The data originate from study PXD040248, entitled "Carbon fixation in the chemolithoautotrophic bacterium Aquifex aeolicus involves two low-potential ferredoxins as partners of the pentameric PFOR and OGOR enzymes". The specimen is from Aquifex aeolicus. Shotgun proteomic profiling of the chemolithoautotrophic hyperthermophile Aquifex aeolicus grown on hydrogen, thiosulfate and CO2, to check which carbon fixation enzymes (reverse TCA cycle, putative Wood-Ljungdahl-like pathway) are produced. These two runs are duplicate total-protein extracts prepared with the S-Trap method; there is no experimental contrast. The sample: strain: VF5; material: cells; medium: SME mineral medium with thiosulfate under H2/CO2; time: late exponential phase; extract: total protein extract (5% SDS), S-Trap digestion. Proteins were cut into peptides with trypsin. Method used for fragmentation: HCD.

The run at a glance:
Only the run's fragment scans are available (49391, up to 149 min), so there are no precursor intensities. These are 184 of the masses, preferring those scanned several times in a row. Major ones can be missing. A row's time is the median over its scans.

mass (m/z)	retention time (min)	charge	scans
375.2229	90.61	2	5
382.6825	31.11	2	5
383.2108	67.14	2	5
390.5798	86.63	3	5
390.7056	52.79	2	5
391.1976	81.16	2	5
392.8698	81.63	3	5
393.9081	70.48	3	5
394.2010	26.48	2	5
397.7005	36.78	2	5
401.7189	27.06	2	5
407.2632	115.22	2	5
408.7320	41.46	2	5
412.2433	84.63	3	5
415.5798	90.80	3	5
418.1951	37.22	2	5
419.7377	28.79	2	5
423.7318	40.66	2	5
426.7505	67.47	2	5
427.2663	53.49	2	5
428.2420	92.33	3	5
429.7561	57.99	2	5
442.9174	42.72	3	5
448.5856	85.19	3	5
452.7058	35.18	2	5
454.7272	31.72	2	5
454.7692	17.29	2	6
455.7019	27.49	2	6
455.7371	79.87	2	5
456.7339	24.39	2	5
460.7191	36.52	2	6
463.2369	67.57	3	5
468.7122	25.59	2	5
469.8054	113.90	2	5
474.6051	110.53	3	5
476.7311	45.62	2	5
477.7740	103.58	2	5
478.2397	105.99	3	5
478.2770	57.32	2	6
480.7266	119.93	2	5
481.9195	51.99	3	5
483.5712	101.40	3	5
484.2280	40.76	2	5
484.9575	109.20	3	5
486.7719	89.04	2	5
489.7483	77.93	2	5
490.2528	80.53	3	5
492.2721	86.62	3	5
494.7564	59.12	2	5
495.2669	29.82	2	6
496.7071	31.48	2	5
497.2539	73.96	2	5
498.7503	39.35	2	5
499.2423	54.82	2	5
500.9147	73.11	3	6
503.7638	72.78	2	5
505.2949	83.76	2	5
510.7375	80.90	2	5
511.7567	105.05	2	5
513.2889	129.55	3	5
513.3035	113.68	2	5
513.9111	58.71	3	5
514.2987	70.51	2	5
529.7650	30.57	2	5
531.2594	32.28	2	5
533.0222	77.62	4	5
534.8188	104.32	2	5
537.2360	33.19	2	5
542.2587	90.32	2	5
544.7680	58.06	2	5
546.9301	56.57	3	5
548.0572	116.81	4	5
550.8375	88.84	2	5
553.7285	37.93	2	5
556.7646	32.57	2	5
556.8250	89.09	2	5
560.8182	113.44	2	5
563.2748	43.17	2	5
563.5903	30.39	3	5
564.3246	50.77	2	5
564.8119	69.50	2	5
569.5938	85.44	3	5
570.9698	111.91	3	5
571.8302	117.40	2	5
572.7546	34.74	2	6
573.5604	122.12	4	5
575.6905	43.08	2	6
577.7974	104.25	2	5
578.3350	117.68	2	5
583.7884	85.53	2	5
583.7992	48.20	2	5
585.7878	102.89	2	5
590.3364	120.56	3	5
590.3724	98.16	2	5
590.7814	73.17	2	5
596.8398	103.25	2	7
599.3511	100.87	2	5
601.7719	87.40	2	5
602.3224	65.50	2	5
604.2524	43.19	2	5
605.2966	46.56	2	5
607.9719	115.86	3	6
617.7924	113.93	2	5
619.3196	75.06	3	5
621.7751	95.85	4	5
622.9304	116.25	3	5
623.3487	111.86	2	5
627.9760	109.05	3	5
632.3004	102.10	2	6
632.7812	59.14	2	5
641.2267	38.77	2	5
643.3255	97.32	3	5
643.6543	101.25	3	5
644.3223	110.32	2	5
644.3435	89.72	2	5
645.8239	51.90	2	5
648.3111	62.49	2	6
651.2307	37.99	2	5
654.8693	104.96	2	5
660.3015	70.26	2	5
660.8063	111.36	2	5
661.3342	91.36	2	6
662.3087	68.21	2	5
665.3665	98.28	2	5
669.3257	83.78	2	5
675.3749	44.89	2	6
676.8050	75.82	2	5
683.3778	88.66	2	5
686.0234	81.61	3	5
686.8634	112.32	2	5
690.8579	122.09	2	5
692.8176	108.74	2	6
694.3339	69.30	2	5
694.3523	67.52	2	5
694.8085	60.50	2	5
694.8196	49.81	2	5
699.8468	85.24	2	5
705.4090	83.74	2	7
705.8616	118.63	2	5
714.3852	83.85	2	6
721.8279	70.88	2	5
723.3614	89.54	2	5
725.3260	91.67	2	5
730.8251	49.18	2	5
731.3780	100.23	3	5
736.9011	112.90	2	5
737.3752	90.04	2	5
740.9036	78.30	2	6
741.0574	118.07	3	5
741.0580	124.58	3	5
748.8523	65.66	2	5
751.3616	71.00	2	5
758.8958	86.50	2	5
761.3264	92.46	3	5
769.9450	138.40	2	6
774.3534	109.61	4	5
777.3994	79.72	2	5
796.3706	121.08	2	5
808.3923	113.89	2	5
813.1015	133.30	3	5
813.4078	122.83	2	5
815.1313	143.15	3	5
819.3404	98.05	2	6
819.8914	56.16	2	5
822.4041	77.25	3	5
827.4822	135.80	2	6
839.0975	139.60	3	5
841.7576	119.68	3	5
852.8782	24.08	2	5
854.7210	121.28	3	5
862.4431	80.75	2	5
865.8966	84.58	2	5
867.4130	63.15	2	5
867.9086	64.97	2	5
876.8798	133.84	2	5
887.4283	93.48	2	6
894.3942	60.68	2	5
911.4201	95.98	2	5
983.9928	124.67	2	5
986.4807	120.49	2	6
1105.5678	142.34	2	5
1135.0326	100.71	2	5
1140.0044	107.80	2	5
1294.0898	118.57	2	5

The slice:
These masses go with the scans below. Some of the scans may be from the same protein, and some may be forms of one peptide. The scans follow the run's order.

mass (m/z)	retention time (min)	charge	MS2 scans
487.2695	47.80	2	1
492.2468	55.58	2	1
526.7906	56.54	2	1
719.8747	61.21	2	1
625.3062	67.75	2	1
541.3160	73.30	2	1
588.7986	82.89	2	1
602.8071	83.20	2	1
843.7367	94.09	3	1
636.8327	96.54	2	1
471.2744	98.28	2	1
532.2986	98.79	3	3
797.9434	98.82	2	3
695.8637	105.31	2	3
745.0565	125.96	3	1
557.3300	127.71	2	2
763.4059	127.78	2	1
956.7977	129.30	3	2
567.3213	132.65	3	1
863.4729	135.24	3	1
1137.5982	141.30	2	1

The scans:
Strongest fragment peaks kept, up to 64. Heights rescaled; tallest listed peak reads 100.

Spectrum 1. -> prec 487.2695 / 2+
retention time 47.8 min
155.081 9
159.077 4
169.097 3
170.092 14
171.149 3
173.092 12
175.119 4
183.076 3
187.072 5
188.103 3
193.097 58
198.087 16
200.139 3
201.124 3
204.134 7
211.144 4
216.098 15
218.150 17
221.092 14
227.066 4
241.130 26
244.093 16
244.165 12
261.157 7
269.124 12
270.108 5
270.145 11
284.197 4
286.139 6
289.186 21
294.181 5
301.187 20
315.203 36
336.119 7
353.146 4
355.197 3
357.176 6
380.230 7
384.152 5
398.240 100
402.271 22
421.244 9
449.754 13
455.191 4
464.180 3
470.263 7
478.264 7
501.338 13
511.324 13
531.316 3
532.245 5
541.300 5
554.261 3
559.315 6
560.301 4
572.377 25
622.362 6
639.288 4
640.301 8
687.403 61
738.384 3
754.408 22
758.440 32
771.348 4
Top hit: GGTADAVLAAK (99%)
Ions assigned:
* 218.150 = y2
* 289.186 = y3
* 402.271 = y4
* 501.338 = y5
* 572.377 = y6
* 687.403 = y7
* 758.440 = y8
* 216.098 = b3
* 200.139 = y2-H2O
* 201.124 = y2-NH3
* 421.244 = y9-H2O++
* 449.754 = y10-H2O++
* 198.087 = b3-H2O
* 269.124 = b4-H2O
* 384.152 = b5-H2O
* 455.191 = b6-H2O
* 554.261 = b7-H2O
* 738.384 = b9-H2O
* 188.103 = a3
* 478.264 = parent-H2O++
* 284.197 = int. AVL
* 286.139 = int. DAV
* 357.176 = int. ADAV
Further peaks fit a co-eluting peptide: GYDQLPPGK [z=2] - y2 204.134, b2 221.092, y3 301.187, b3 336.119, y4 398.240, b4 464.180, y5 511.324, y7 754.408

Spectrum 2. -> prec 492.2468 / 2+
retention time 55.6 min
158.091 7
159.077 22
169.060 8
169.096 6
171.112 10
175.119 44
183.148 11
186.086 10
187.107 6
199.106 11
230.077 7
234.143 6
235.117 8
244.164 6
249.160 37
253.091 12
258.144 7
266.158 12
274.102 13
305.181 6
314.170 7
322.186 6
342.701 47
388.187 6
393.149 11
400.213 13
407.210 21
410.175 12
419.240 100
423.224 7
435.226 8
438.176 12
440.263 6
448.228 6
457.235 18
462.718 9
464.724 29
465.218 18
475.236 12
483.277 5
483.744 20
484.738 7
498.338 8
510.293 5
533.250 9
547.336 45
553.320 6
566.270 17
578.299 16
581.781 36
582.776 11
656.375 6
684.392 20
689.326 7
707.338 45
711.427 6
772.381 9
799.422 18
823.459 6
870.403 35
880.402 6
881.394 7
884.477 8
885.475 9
Top hit: IYELC(cam)GTK (95%)
Ions assigned:
* 305.181 = y3
* 465.218 = y4
* 578.299 = y5
* 707.338 = y6
* 870.403 = y7
* 689.326 = y6-H2O
* 388.187 = b3-H2O
* 249.160 = a2

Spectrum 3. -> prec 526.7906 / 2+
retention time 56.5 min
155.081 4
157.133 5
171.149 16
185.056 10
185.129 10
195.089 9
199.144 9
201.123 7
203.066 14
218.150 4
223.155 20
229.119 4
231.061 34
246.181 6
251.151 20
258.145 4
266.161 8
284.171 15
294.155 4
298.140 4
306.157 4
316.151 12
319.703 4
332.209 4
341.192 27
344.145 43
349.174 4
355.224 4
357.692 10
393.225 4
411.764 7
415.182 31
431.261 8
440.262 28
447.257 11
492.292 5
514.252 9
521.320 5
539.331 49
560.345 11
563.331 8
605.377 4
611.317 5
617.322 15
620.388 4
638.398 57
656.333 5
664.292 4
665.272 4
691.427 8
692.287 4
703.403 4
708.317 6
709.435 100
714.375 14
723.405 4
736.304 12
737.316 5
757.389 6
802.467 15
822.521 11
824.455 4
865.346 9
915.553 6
Top hit: DDIAVVVGHK (99%)
Ions assigned:
* 284.171 = y2
* 341.192 = y3
* 440.262 = y4
* 539.331 = y5
* 638.398 = y6
* 319.703 = y6++
* 709.435 = y7
* 355.224 = y7++
* 822.521 = y8
* 411.764 = y8++
* 231.061 = b2
* 344.145 = b3
* 415.182 = b4
* 514.252 = b5
* 266.161 = y2-H2O
* 203.066 = a2
* 316.151 = a3
* 157.133 = int. IA-CO
* 171.149 = int. VV-CO
* 185.129 = int. IA
* 195.089 = int. GH
* 199.144 = int. VV
* 201.123 = int. DI-CO
* 229.119 = int. DI
* 294.155 = int. VGH
* 393.225 = int. VVGH

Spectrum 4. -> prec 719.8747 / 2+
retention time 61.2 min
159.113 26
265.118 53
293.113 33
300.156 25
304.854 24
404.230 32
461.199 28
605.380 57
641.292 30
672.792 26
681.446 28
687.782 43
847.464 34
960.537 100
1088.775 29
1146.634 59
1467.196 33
Top hit: EYSVIENSEIKK (90%)
Ions assigned:
* 847.464 = y7
* 960.537 = y8
* 1146.634 = y10
* 293.113 = b2
* 461.199 = b4-H2O
* 265.118 = a2

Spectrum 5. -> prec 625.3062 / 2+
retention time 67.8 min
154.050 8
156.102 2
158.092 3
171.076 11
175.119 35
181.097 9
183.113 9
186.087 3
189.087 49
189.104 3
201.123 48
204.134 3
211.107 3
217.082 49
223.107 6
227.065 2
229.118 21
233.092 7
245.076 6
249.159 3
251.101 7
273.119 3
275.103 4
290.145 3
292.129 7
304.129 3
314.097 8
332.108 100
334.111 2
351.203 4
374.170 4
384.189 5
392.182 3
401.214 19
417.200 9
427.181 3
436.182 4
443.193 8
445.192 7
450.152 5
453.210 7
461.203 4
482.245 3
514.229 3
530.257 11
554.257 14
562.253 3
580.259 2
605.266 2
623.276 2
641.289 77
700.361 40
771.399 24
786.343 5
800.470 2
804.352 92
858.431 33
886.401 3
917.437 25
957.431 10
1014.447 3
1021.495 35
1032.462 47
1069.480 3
Top hit: EVYSAGLEPER (99%)
Ions assigned:
* 175.119 = y1
* 401.214 = y3
* 530.257 = y4
* 700.361 = y6
* 771.399 = y7
* 858.431 = y8
* 1021.495 = y9
* 229.118 = b2
* 392.182 = b3
* 158.092 = y1-NH3
* 384.189 = y3-NH3
* 211.107 = b2-H2O
* 374.170 = b3-H2O
* 461.203 = b4-H2O
* 201.123 = a2

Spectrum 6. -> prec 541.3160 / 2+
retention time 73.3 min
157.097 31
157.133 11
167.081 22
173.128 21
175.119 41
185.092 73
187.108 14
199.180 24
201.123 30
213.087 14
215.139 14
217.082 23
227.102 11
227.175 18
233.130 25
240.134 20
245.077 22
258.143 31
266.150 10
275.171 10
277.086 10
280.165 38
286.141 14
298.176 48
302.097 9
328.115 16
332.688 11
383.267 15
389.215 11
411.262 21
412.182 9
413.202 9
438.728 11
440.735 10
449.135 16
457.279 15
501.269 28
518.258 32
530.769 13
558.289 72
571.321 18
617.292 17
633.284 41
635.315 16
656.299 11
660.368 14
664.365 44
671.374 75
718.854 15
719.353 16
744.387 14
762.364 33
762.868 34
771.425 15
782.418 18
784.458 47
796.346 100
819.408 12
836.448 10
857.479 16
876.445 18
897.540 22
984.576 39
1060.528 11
Top hit: PSIILGPEQK (99%)
Ions assigned:
* 275.171 = y2
* 501.269 = y4
* 558.289 = y5
* 671.374 = y6
* 784.458 = y7
* 897.540 = y8
* 984.576 = y9
* 185.092 = b2
* 298.176 = b3
* 411.262 = b4
* 258.143 = y2-NH3
* 167.081 = b2-H2O
* 280.165 = b3-H2O
* 157.097 = a2
* 383.267 = a4
* 412.182 = int. GPEQ

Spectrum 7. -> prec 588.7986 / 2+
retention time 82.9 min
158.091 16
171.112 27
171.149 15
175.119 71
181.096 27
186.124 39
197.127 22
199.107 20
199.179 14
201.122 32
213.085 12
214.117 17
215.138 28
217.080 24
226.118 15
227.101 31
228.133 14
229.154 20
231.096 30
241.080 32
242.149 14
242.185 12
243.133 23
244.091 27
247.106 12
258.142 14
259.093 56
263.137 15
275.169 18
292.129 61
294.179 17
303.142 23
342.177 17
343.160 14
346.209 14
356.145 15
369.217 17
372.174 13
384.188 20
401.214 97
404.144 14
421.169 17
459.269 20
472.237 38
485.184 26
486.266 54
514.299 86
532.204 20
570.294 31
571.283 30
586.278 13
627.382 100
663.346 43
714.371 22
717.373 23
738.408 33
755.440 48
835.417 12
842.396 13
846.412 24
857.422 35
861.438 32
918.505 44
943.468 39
Top hit: EEYQILPER (99%)
Ions assigned:
* 175.119 = y1
* 401.214 = y3
* 514.299 = y4
* 627.382 = y5
* 755.440 = y6
* 918.505 = y7
* 259.093 = b2
* 158.091 = y1-NH3
* 384.188 = y3-NH3
* 738.408 = y6-NH3
* 369.217 = y6-H2O++
* 241.080 = b2-H2O
* 404.144 = b3-H2O
* 532.204 = b4-H2O
* 231.096 = a2
* 421.169 = int. EYQ

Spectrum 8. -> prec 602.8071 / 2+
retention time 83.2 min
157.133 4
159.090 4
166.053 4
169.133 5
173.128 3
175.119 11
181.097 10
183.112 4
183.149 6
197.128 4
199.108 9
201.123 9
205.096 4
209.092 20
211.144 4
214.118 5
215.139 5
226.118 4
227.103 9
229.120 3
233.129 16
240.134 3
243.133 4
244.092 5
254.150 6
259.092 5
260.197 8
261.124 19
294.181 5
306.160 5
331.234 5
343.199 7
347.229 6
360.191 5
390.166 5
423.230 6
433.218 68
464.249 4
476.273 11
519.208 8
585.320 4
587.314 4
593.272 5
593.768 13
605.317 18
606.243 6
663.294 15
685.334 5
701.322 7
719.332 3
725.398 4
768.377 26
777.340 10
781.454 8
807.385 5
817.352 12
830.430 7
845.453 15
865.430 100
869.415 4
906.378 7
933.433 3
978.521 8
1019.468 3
Top hit: EPIPYEESLK (99%)
Ions assigned:
* 260.197 = y2
* 347.229 = y3
* 476.273 = y4
* 605.317 = y5
* 768.377 = y6
* 865.430 = y7
* 433.218 = y7++
* 978.521 = y8
* 227.103 = b2
* 587.314 = y5-H2O
* 209.092 = b2-H2O
* 199.108 = a2
* 173.128 = int. SL-CO
* 183.112 = int. SL-H2O
* 183.149 = int. PI-CO
* 201.123 = int. SL
* 211.144 = int. PI
* 233.129 = int. PY-CO
* 259.092 = int. EE
* 261.124 = int. PY
* 390.166 = int. PYE
* 519.208 = int. PYEE
* 606.243 = int. PYEES

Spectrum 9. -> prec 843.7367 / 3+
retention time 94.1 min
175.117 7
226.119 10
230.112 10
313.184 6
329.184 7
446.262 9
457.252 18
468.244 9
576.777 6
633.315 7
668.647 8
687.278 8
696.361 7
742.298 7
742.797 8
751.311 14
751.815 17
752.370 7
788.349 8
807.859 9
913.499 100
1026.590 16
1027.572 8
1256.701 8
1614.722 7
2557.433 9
Top hit: unknown

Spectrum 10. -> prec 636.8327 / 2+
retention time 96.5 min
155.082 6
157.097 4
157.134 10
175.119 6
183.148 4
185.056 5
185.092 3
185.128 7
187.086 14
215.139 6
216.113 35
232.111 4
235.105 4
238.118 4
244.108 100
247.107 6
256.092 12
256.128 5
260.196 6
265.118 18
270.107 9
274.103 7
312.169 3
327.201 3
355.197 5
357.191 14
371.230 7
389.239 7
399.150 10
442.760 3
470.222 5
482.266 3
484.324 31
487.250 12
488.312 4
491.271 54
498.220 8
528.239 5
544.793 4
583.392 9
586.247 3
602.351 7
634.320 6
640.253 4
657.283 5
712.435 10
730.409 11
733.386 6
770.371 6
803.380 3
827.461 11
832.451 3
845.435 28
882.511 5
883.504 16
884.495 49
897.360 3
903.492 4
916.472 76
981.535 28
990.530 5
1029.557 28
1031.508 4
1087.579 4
Top hit: GWIADQNVEIK (99%)
Ions assigned:
* 260.196 = y2
* 389.239 = y3
* 488.312 = y4
* 602.351 = y5
* 730.409 = y6
* 845.435 = y7
* 916.472 = y8
* 1029.557 = y9
* 244.108 = b2
* 357.191 = b3
* 371.230 = y3-H2O
* 216.113 = a2
* 157.134 = int. IA-CO
* 185.128 = int. IA

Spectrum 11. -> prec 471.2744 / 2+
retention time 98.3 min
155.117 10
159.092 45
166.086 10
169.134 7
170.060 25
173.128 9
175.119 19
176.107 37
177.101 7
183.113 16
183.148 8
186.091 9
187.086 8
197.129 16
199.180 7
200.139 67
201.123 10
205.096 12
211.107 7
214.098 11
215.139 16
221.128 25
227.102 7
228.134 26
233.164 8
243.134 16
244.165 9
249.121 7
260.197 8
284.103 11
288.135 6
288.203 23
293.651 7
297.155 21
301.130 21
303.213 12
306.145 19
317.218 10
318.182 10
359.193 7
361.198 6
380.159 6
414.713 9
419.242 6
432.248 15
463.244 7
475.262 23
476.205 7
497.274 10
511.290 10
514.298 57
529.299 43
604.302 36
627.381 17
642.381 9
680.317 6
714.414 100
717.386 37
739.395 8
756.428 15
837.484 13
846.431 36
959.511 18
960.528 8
Top hit: NLSIPELR (99%)
Ions assigned:
* 175.119 = y1
* 288.203 = y2
* 514.298 = y4
* 627.381 = y5
* 714.414 = y6
* 228.134 = b2
* 497.274 = y4-NH3
* 211.107 = b2-NH3
* 297.155 = b3-H2O
* 200.139 = a2
Further peaks fit a co-eluting peptide: FTGFLEIEGDRK [z=3] - b2 249.121, y2 303.213, b3 306.145, y4 475.262, y5 604.302, y6 717.386, y7 846.431, y8 959.511

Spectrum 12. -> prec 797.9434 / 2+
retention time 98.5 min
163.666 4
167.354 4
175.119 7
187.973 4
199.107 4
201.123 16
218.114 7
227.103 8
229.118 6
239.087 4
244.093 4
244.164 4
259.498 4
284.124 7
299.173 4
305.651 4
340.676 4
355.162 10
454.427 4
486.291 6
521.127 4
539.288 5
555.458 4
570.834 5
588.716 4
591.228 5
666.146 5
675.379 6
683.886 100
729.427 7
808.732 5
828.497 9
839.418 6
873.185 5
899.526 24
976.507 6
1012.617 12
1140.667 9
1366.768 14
Top hit: DIPEGALAVSRPELK (99%)
Ions assigned:
* 486.291 = y4
* 729.427 = y6
* 828.497 = y7
* 899.526 = y8
* 1012.617 = y9
* 1140.667 = y11
* 570.834 = y11++
* 1366.768 = y13
* 683.886 = y13++
* 229.118 = b2
* 675.379 = y13-NH3++
* 201.123 = a2
* 199.107 = int. PE-CO
* 227.103 = int. PE
* 284.124 = int. PEG
* 355.162 = int. PEGA

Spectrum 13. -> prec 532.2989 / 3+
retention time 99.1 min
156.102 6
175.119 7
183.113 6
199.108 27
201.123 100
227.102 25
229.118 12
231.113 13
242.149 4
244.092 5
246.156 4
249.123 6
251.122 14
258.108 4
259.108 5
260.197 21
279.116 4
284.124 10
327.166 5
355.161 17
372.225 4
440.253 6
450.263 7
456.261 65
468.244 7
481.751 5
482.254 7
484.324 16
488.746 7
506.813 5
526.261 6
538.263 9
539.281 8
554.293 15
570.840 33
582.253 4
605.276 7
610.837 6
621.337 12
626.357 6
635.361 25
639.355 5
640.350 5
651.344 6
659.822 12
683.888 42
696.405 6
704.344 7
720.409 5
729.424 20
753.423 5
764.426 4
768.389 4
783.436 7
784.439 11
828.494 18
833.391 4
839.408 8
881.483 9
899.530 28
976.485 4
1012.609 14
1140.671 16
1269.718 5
The same neutral mass as scan 12, at another charge. The peaks in common include scan 12's b2, y6, y7, y8, y9, y11, y11++ and y13++.
Top hit: DIPEGALAVSRPELK (99%)
Ions assigned:
* 260.197 = y2
* 729.424 = y6
* 828.494 = y7
* 899.530 = y8
* 1012.609 = y9
* 506.813 = y9++
* 1140.671 = y11
* 570.840 = y11++
* 1269.718 = y12
* 635.361 = y12++
* 683.888 = y13++
* 456.261 = y13+++
* 229.118 = b2
* 626.357 = y12-H2O++
* 201.123 = a2
* 199.108 = int. PE-CO
* 227.102 = int. PE
* 242.149 = int. GAL
* 258.108 = int. EGA
* 284.124 = int. PEG
* 355.161 = int. PEGA
* 468.244 = int. PEGAL
* 539.281 = int. PEGALA
Further peaks fit a co-eluting peptide: TAVHEILEVDDDIK [z=3] - b5 538.263, y5 605.276, b6 651.344, y6 704.344, b7 764.426, y7 833.391

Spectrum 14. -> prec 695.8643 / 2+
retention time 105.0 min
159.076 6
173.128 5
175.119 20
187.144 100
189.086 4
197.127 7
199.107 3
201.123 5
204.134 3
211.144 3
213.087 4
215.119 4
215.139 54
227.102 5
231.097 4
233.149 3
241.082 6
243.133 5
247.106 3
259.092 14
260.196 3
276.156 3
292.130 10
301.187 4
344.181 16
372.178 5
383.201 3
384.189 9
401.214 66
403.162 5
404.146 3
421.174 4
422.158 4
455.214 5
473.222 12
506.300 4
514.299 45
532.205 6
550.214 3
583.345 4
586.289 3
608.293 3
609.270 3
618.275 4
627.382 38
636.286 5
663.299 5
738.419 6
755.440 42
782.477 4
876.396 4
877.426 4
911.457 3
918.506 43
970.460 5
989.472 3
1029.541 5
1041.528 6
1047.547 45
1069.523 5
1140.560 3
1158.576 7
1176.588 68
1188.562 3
Compared with scan 7, the neutral mass is about 214.13 Da heavier. The peaks in common include scan 7's y1, y3, y4, y5, y6 and y7. Moved by the same mass: that scan's b2 to 473.222 (b4 here).
Top hit: TLEEYQILPER (99%)
Ions assigned:
* 175.119 = y1
* 401.214 = y3
* 514.299 = y4
* 627.382 = y5
* 755.440 = y6
* 918.506 = y7
* 1047.547 = y8
* 1176.588 = y9
* 215.139 = b2
* 344.181 = b3
* 473.222 = b4
* 636.286 = b5
* 877.426 = b7
* 383.201 = y3-H2O
* 384.189 = y3-NH3
* 738.419 = y6-NH3
* 1029.541 = y8-H2O
* 1158.576 = y9-H2O
* 197.127 = b2-H2O
* 455.214 = b4-H2O
* 618.275 = b5-H2O
* 187.144 = a2
* 608.293 = a5
* 199.107 = int. PE-CO
* 211.144 = int. LP
* 227.102 = int. PE
* 231.097 = int. EE-CO
* 241.082 = int. EE-H2O
* 243.133 = int. LE
* 259.092 = int. EE
* 292.130 = int. YQ
* 372.178 = int. LEE
* 403.162 = int. EYQ-H2O
* 404.146 = int. EEY-H2O
* 421.174 = int. EYQ
* 422.158 = int. EEY
* 550.214 = int. EEYQ

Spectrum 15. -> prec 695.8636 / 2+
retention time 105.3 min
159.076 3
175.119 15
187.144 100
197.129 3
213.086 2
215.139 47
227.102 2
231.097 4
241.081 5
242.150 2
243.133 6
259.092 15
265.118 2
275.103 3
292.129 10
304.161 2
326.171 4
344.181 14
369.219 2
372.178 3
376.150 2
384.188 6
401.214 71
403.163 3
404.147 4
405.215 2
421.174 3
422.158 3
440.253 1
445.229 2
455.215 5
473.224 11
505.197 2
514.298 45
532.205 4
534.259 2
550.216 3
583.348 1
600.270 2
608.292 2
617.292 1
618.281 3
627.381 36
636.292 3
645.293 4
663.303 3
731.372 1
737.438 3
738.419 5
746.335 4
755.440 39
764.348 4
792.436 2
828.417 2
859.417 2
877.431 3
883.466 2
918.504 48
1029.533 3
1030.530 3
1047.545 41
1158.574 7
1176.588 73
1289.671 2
Same precursor as scan 14 and at about the same time. Recurring here: scan 14's y1, y3, y4, y5, y6, y7, y8 and y9.
Top hit: TLEEYQILPER (99%)
Ions assigned:
* 175.119 = y1
* 304.161 = y2
* 401.214 = y3
* 514.298 = y4
* 627.381 = y5
* 755.440 = y6
* 918.504 = y7
* 1047.545 = y8
* 1176.588 = y9
* 1289.671 = y10
* 215.139 = b2
* 344.181 = b3
* 473.224 = b4
* 636.292 = b5
* 764.348 = b6
* 877.431 = b7
* 384.188 = y3-NH3
* 738.419 = y6-NH3
* 369.219 = y6-H2O++
* 1029.533 = y8-H2O
* 1158.574 = y9-H2O
* 197.129 = b2-H2O
* 326.171 = b3-H2O
* 455.215 = b4-H2O
* 618.281 = b5-H2O
* 746.335 = b6-H2O
* 859.417 = b7-H2O
* 187.144 = a2
* 445.229 = a4
* 608.292 = a5
* 227.102 = int. PE
* 231.097 = int. EE-CO
* 241.081 = int. EE-H2O
* 242.150 = int. QI
* 243.133 = int. LE
* 259.092 = int. EE
* 292.129 = int. YQ
* 372.178 = int. LEE
* 403.163 = int. EYQ-H2O
* 404.147 = int. EEY-H2O
* 405.215 = int. YQI
* 421.174 = int. EYQ
* 422.158 = int. EEY
* 534.259 = int. EYQI
* 550.216 = int. EEYQ
* 1030.530 = y8-H2O iso1

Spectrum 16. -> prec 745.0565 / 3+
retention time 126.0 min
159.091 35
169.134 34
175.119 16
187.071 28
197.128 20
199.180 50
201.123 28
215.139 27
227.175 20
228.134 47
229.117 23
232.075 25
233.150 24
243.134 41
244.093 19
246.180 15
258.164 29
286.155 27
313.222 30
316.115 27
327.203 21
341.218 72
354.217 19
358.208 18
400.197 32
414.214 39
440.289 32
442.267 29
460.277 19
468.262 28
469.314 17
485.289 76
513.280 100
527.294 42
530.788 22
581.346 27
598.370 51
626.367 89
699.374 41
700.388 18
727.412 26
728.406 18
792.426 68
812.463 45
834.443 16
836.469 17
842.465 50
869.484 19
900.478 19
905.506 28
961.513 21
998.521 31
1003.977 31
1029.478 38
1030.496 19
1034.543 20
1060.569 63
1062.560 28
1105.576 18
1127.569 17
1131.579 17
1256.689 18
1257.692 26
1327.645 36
Top hit: IRNESVIGEEAEIGNFVEVK isolated at M+1 (99%)
Ions assigned:
* 246.180 = y2
* 792.426 = y7
* 905.506 = y8
* 1034.543 = y9
* 1105.576 = y10
* 513.280 = b4
* 699.374 = b6
* 812.463 = b7
* 869.484 = b8
* 998.521 = b9
* 1127.569 = b10
* 1327.645 = b12
* 316.115 = int. GEE

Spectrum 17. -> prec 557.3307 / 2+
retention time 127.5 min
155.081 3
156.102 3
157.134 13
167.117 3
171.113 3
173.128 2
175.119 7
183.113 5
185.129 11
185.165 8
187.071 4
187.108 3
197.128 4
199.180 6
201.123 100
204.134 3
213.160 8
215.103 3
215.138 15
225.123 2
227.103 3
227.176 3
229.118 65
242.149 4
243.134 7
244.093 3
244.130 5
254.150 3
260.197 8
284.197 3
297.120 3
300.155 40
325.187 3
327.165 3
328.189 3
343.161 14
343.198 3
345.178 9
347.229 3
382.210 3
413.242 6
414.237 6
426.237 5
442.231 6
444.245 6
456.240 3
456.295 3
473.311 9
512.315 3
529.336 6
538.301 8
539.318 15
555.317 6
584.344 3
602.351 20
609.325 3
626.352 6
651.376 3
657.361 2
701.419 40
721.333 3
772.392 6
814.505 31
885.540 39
Top hit: DLALVENVIK (99%)
Ions assigned:
* 260.197 = y2
* 473.311 = y4
* 602.351 = y5
* 701.419 = y6
* 814.505 = y7
* 885.540 = y8
* 229.118 = b2
* 300.155 = b3
* 413.242 = b4
* 584.344 = y5-H2O
* 201.123 = a2
* 157.134 = int. LA-CO
* 185.129 = int. LA
* 185.165 = int. LV-CO
* 213.160 = int. LV
* 244.093 = int. EN
* 284.197 = int. ALV
* 343.161 = int. VEN
* 442.231 = int. VENV

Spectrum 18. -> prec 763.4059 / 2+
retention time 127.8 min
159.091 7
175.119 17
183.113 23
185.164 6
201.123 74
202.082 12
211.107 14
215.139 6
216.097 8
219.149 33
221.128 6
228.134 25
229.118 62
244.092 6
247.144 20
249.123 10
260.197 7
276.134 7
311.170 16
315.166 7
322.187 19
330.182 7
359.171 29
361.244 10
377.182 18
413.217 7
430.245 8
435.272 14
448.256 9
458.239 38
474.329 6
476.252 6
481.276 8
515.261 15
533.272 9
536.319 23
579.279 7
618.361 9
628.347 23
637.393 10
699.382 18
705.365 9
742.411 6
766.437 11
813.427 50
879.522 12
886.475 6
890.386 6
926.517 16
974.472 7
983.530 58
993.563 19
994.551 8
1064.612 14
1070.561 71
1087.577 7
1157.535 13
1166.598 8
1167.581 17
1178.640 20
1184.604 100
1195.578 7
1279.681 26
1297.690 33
Top hit: EVINSGLNYTIFR (99%)
Ions assigned:
* 175.119 = y1
* 322.187 = y2
* 435.272 = y3
* 536.319 = y4
* 699.382 = y5
* 813.427 = y6
* 926.517 = y7
* 983.530 = y8
* 1070.561 = y9
* 1184.604 = y10
* 1297.690 = y11
* 229.118 = b2
* 1166.598 = y10-H2O
* 1167.581 = y10-NH3
* 1279.681 = y11-H2O
* 211.107 = b2-H2O
* 201.123 = a2
* 202.082 = int. NS
* 215.139 = int. TI
* 228.134 = int. IN
* 315.166 = int. INS

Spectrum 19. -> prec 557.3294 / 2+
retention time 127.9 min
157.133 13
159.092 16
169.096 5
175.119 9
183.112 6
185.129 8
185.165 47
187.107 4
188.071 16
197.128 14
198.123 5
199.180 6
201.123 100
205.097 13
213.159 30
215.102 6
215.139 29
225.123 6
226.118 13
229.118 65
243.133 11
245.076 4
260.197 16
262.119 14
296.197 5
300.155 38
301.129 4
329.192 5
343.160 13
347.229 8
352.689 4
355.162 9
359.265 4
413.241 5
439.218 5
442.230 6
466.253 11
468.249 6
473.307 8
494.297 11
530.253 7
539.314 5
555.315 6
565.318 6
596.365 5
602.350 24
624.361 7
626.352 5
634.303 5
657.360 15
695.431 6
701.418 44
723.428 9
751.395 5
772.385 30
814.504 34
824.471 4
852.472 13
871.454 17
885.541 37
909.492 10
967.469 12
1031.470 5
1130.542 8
Same precursor as scan 17 and at about the same time. The peaks in common include scan 17's b3, b4, y2, y4, y5, y6, y7 and y8.
Top hit: DLALVENVIK (99%)
Ions assigned:
* 260.197 = y2
* 359.265 = y3
* 473.307 = y4
* 602.350 = y5
* 701.418 = y6
* 814.504 = y7
* 885.541 = y8
* 229.118 = b2
* 300.155 = b3
* 413.241 = b4
* 494.297 = b5-H2O
* 201.123 = a2
* 157.133 = int. LA-CO
* 185.129 = int. LA
* 185.165 = int. LV-CO
* 213.159 = int. LV
* 343.160 = int. VEN
* 442.230 = int. VENV

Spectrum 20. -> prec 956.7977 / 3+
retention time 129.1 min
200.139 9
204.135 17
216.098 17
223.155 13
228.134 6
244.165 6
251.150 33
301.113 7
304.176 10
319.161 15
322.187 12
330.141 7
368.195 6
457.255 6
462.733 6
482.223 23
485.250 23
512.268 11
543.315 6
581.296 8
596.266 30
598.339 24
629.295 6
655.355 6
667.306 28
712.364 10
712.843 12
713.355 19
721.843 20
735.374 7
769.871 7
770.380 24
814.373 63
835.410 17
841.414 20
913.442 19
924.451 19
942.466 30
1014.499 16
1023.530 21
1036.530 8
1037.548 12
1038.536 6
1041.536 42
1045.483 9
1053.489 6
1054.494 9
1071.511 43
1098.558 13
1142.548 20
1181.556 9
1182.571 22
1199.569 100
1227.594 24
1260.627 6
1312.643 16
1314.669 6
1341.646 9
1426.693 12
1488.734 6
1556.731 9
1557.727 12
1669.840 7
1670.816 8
Top hit: HLAYIGDATVGENTNIGAGTVFANYDGK (99%)
Ions assigned:
* 204.135 = y2
* 319.161 = y3
* 482.223 = y4
* 596.266 = y5
* 667.306 = y6
* 814.373 = y7
* 913.442 = y8
* 1014.499 = y9
* 1071.511 = y10
* 1142.548 = y11
* 1199.569 = y12
* 1312.643 = y13
* 1426.693 = y14
* 251.150 = b2
* 322.187 = b3
* 485.250 = b4
* 598.339 = b5
* 655.355 = b6
* 770.380 = b7
* 841.414 = b8
* 942.466 = b9
* 1041.536 = b10
* 1098.558 = b11
* 1227.594 = b12
* 1341.646 = b13
* 721.843 = b14++
* 1556.731 = b15
* 835.410 = b16++
* 1053.489 = y10-H2O
* 1054.494 = y10-NH3
* 1181.556 = y12-H2O
* 304.176 = b3-H2O
* 924.451 = b9-H2O
* 462.733 = b9-H2O++
* 1023.530 = b10-H2O
* 512.268 = b10-H2O++
* 712.843 = b14-H2O++
* 769.871 = b15-H2O++
* 223.155 = a2
* 457.255 = a4
* 200.139 = int. NI-CO
* 216.098 = int. NT
* 228.134 = int. NI
* 301.113 = int. GEN
* 330.141 = int. NTN
* 1557.727 = b15 iso1

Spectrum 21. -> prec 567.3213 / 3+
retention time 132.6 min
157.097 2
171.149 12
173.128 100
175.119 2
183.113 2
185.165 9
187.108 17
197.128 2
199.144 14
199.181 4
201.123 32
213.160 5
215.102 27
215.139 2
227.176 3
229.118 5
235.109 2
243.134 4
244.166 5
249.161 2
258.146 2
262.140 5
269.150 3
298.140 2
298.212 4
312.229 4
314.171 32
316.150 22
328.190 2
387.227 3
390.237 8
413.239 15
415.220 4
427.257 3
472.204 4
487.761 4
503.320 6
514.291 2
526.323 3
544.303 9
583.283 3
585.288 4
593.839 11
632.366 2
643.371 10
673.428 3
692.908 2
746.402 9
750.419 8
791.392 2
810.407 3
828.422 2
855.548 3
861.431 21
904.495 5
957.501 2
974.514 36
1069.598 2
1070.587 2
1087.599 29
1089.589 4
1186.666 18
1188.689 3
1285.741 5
Top hit: SLDVVVILDNEIKDK (99%)
Ions assigned:
* 262.140 = y2
* 390.237 = y3
* 503.320 = y4
* 632.366 = y5
* 746.402 = y6
* 861.431 = y7
* 974.514 = y8
* 487.761 = y8++
* 1087.599 = y9
* 544.303 = y9++
* 1186.666 = y10
* 593.839 = y10++
* 1285.741 = y11
* 643.371 = y11++
* 692.908 = y12++
* 750.419 = y13++
* 201.123 = b2
* 316.150 = b3
* 415.220 = b4
* 514.291 = b5
* 187.108 = y3-NH3++
* 1069.598 = y9-H2O
* 183.113 = b2-H2O
* 298.140 = b3-H2O
* 173.128 = a2
* 171.149 = int. VV-CO
* 185.165 = int. VI-CO
* 199.144 = int. VV
* 199.181 = int. IL-CO
* 213.160 = int. VI
* 215.102 = int. DV
* 215.139 = int. EI-CO
* 227.176 = int. IL
* 229.118 = int. LD
* 243.134 = int. EI
* 298.212 = int. VVV
* 312.229 = int. VVI
* 314.171 = int. DVV
* 328.190 = int. LDV
* 413.239 = int. DVVV
* 427.257 = int. LDVV
* 472.204 = int. LDNE

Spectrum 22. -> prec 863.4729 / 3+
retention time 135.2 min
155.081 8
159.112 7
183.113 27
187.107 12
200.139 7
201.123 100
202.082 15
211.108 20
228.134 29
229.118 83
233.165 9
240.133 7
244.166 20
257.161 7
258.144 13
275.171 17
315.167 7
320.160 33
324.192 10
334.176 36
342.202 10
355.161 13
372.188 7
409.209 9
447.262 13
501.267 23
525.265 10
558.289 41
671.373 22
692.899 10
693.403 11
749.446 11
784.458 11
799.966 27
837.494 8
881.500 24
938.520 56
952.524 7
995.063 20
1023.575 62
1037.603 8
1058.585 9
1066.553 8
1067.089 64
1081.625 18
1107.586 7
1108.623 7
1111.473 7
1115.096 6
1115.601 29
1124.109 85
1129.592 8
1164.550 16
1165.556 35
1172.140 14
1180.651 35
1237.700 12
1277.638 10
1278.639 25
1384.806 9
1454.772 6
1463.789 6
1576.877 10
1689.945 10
Against scan 6, the neutral mass is about 1506.78 Da heavier. Recurring here: that scan's y2, y4, y5, y6 and y7.
Top hit: EVINSGLNYTIFRPSIILGPEQK (99%)
Ions assigned:
* 275.171 = y2
* 501.267 = y4
* 558.289 = y5
* 671.373 = y6
* 784.458 = y7
* 1081.625 = y10
* 1384.806 = y12
* 692.899 = y12++
* 749.446 = y13++
* 799.966 = y14++
* 881.500 = y15++
* 938.520 = y16++
* 995.063 = y17++
* 1023.575 = y18++
* 1067.089 = y19++
* 1124.109 = y20++
* 1180.651 = y21++
* 229.118 = b2
* 342.202 = b3
* 257.161 = y2-H2O
* 258.144 = y2-NH3
* 1058.585 = y19-NH3++
* 1115.096 = y20-H2O++
* 1115.601 = y20-NH3++
* 1172.140 = y21-NH3++
* 211.108 = b2-H2O
* 324.192 = b3-H2O
* 525.265 = b5-H2O
* 201.123 = a2
* 155.081 = int. GP
* 200.139 = int. IN-CO
* 202.082 = int. NS
* 228.134 = int. IN
* 315.167 = int. INS
* 355.161 = int. PEQ
* 372.188 = int. INSG
* 693.403 = y12++ iso1
Further peaks fit a co-eluting peptide: SVFIIGDNAGEIVFDK [z=2] - b2 187.107, b3 334.176, y3 409.209, b4 447.262, y11 1164.550, y12 1277.638

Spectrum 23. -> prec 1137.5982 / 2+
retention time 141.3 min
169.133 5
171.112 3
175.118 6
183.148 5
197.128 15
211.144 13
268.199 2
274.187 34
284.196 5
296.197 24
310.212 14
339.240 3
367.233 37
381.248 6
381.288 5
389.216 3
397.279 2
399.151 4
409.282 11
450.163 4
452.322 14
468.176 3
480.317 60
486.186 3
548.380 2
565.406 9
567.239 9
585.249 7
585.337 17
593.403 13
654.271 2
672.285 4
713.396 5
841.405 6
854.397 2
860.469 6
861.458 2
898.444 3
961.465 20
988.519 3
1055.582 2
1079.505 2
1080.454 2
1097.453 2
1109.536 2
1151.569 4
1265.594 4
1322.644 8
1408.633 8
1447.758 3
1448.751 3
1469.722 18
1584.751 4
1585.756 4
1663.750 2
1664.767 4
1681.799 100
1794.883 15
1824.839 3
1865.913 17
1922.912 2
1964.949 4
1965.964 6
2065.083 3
Top hit: IPVVALPDFGNYQFQPVDVR (99%)
Ions assigned:
* 175.118 = y1
* 274.187 = y2
* 389.216 = y3
* 585.337 = y5
* 713.396 = y6
* 860.469 = y7
* 988.519 = y8
* 1151.569 = y9
* 1322.644 = y11
* 1469.722 = y12
* 1584.751 = y13
* 1681.799 = y14
* 841.405 = y14++
* 1794.883 = y15
* 1865.913 = y16
* 211.144 = b2
* 310.212 = b3
* 409.282 = b4
* 480.317 = b5
* 593.403 = b6
* 1664.767 = y14-NH3
* 183.148 = a2
* 381.288 = a4
* 452.322 = a5
* 565.406 = a6
* 169.133 = int. PV-CO
* 171.112 = int. VA
* 197.128 = int. PV
* 284.196 = int. VAL
* 296.197 = int. PVV
* 367.233 = int. PVVA
* 381.248 = int. VALP
* 1585.756 = y13 iso1

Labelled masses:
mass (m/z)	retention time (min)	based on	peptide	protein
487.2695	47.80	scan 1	GGTADAVLAAK	glmU
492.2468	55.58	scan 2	IYELC(cam)GTK	nueM
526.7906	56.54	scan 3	DDIAVVVGHK	glmU
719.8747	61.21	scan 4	EYSVIENSEIKK	glmU
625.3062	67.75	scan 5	EVYSAGLEPER	Phosphotyrosine protein phosphatase I domain-containing protein (O66881)
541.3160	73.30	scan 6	PSIILGPEQK	nueM
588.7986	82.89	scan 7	EEYQILPER	aq_1029
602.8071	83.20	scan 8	EPIPYEESLK	nueM
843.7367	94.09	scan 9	unknown	-
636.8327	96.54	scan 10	GWIADQNVEIK	aq_1029
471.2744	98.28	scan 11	NLSIPELR	Phosphotyrosine protein phosphatase I domain-containing protein (O66881)
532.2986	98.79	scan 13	DIPEGALAVSRPELK	glmU
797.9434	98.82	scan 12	DIPEGALAVSRPELK	glmU
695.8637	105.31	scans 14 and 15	TLEEYQILPER	aq_1029
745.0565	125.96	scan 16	IRNESVIGEEAEIGNFVEVK isolated at M+1	glmU
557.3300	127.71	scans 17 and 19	DLALVENVIK	glmU
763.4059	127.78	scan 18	EVINSGLNYTIFR	nueM
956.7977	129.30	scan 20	HLAYIGDATVGENTNIGAGTVFANYDGK	glmU
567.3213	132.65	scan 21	SLDVVVILDNEIKDK	Phosphotyrosine protein phosphatase I domain-containing protein (O66881)
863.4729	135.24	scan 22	EVINSGLNYTIFRPSIILGPEQK	nueM
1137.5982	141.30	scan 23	IPVVALPDFGNYQFQPVDVR	nueM

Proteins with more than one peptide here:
- Scans 1, 3, 4, 12, 13, 16, 17, 19 and 20: 7 peptides of Bifunctional protein GlmU (glmU, O66863). These scans cover residues 44-53, 76-86, 238-247, 318-329, 339-358, 370-397 and 437-451 of its 464 residues.
- Scans 2, 6, 8, 18, 22 and 23: 6 peptides of NADH dehydrogenase (Ubiquinone) (nueM, O66532). These scans cover residues 136-158, 170-189, 208-215 and 293-302 of its 315 residues.
- Scans 5, 11 and 21: 3 peptides of Phosphotyrosine protein phosphatase I domain-containing protein (aq_635, O66881). These scans cover residues 33-43, 75-89 and 109-116 of its 142 residues.
- Scans 7, 10, 14 and 15: 3 peptides of Uncharacterized protein aq_1029 (aq_1029, O67138). These scans cover residues 20-30 and 68-78 of its 131 residues.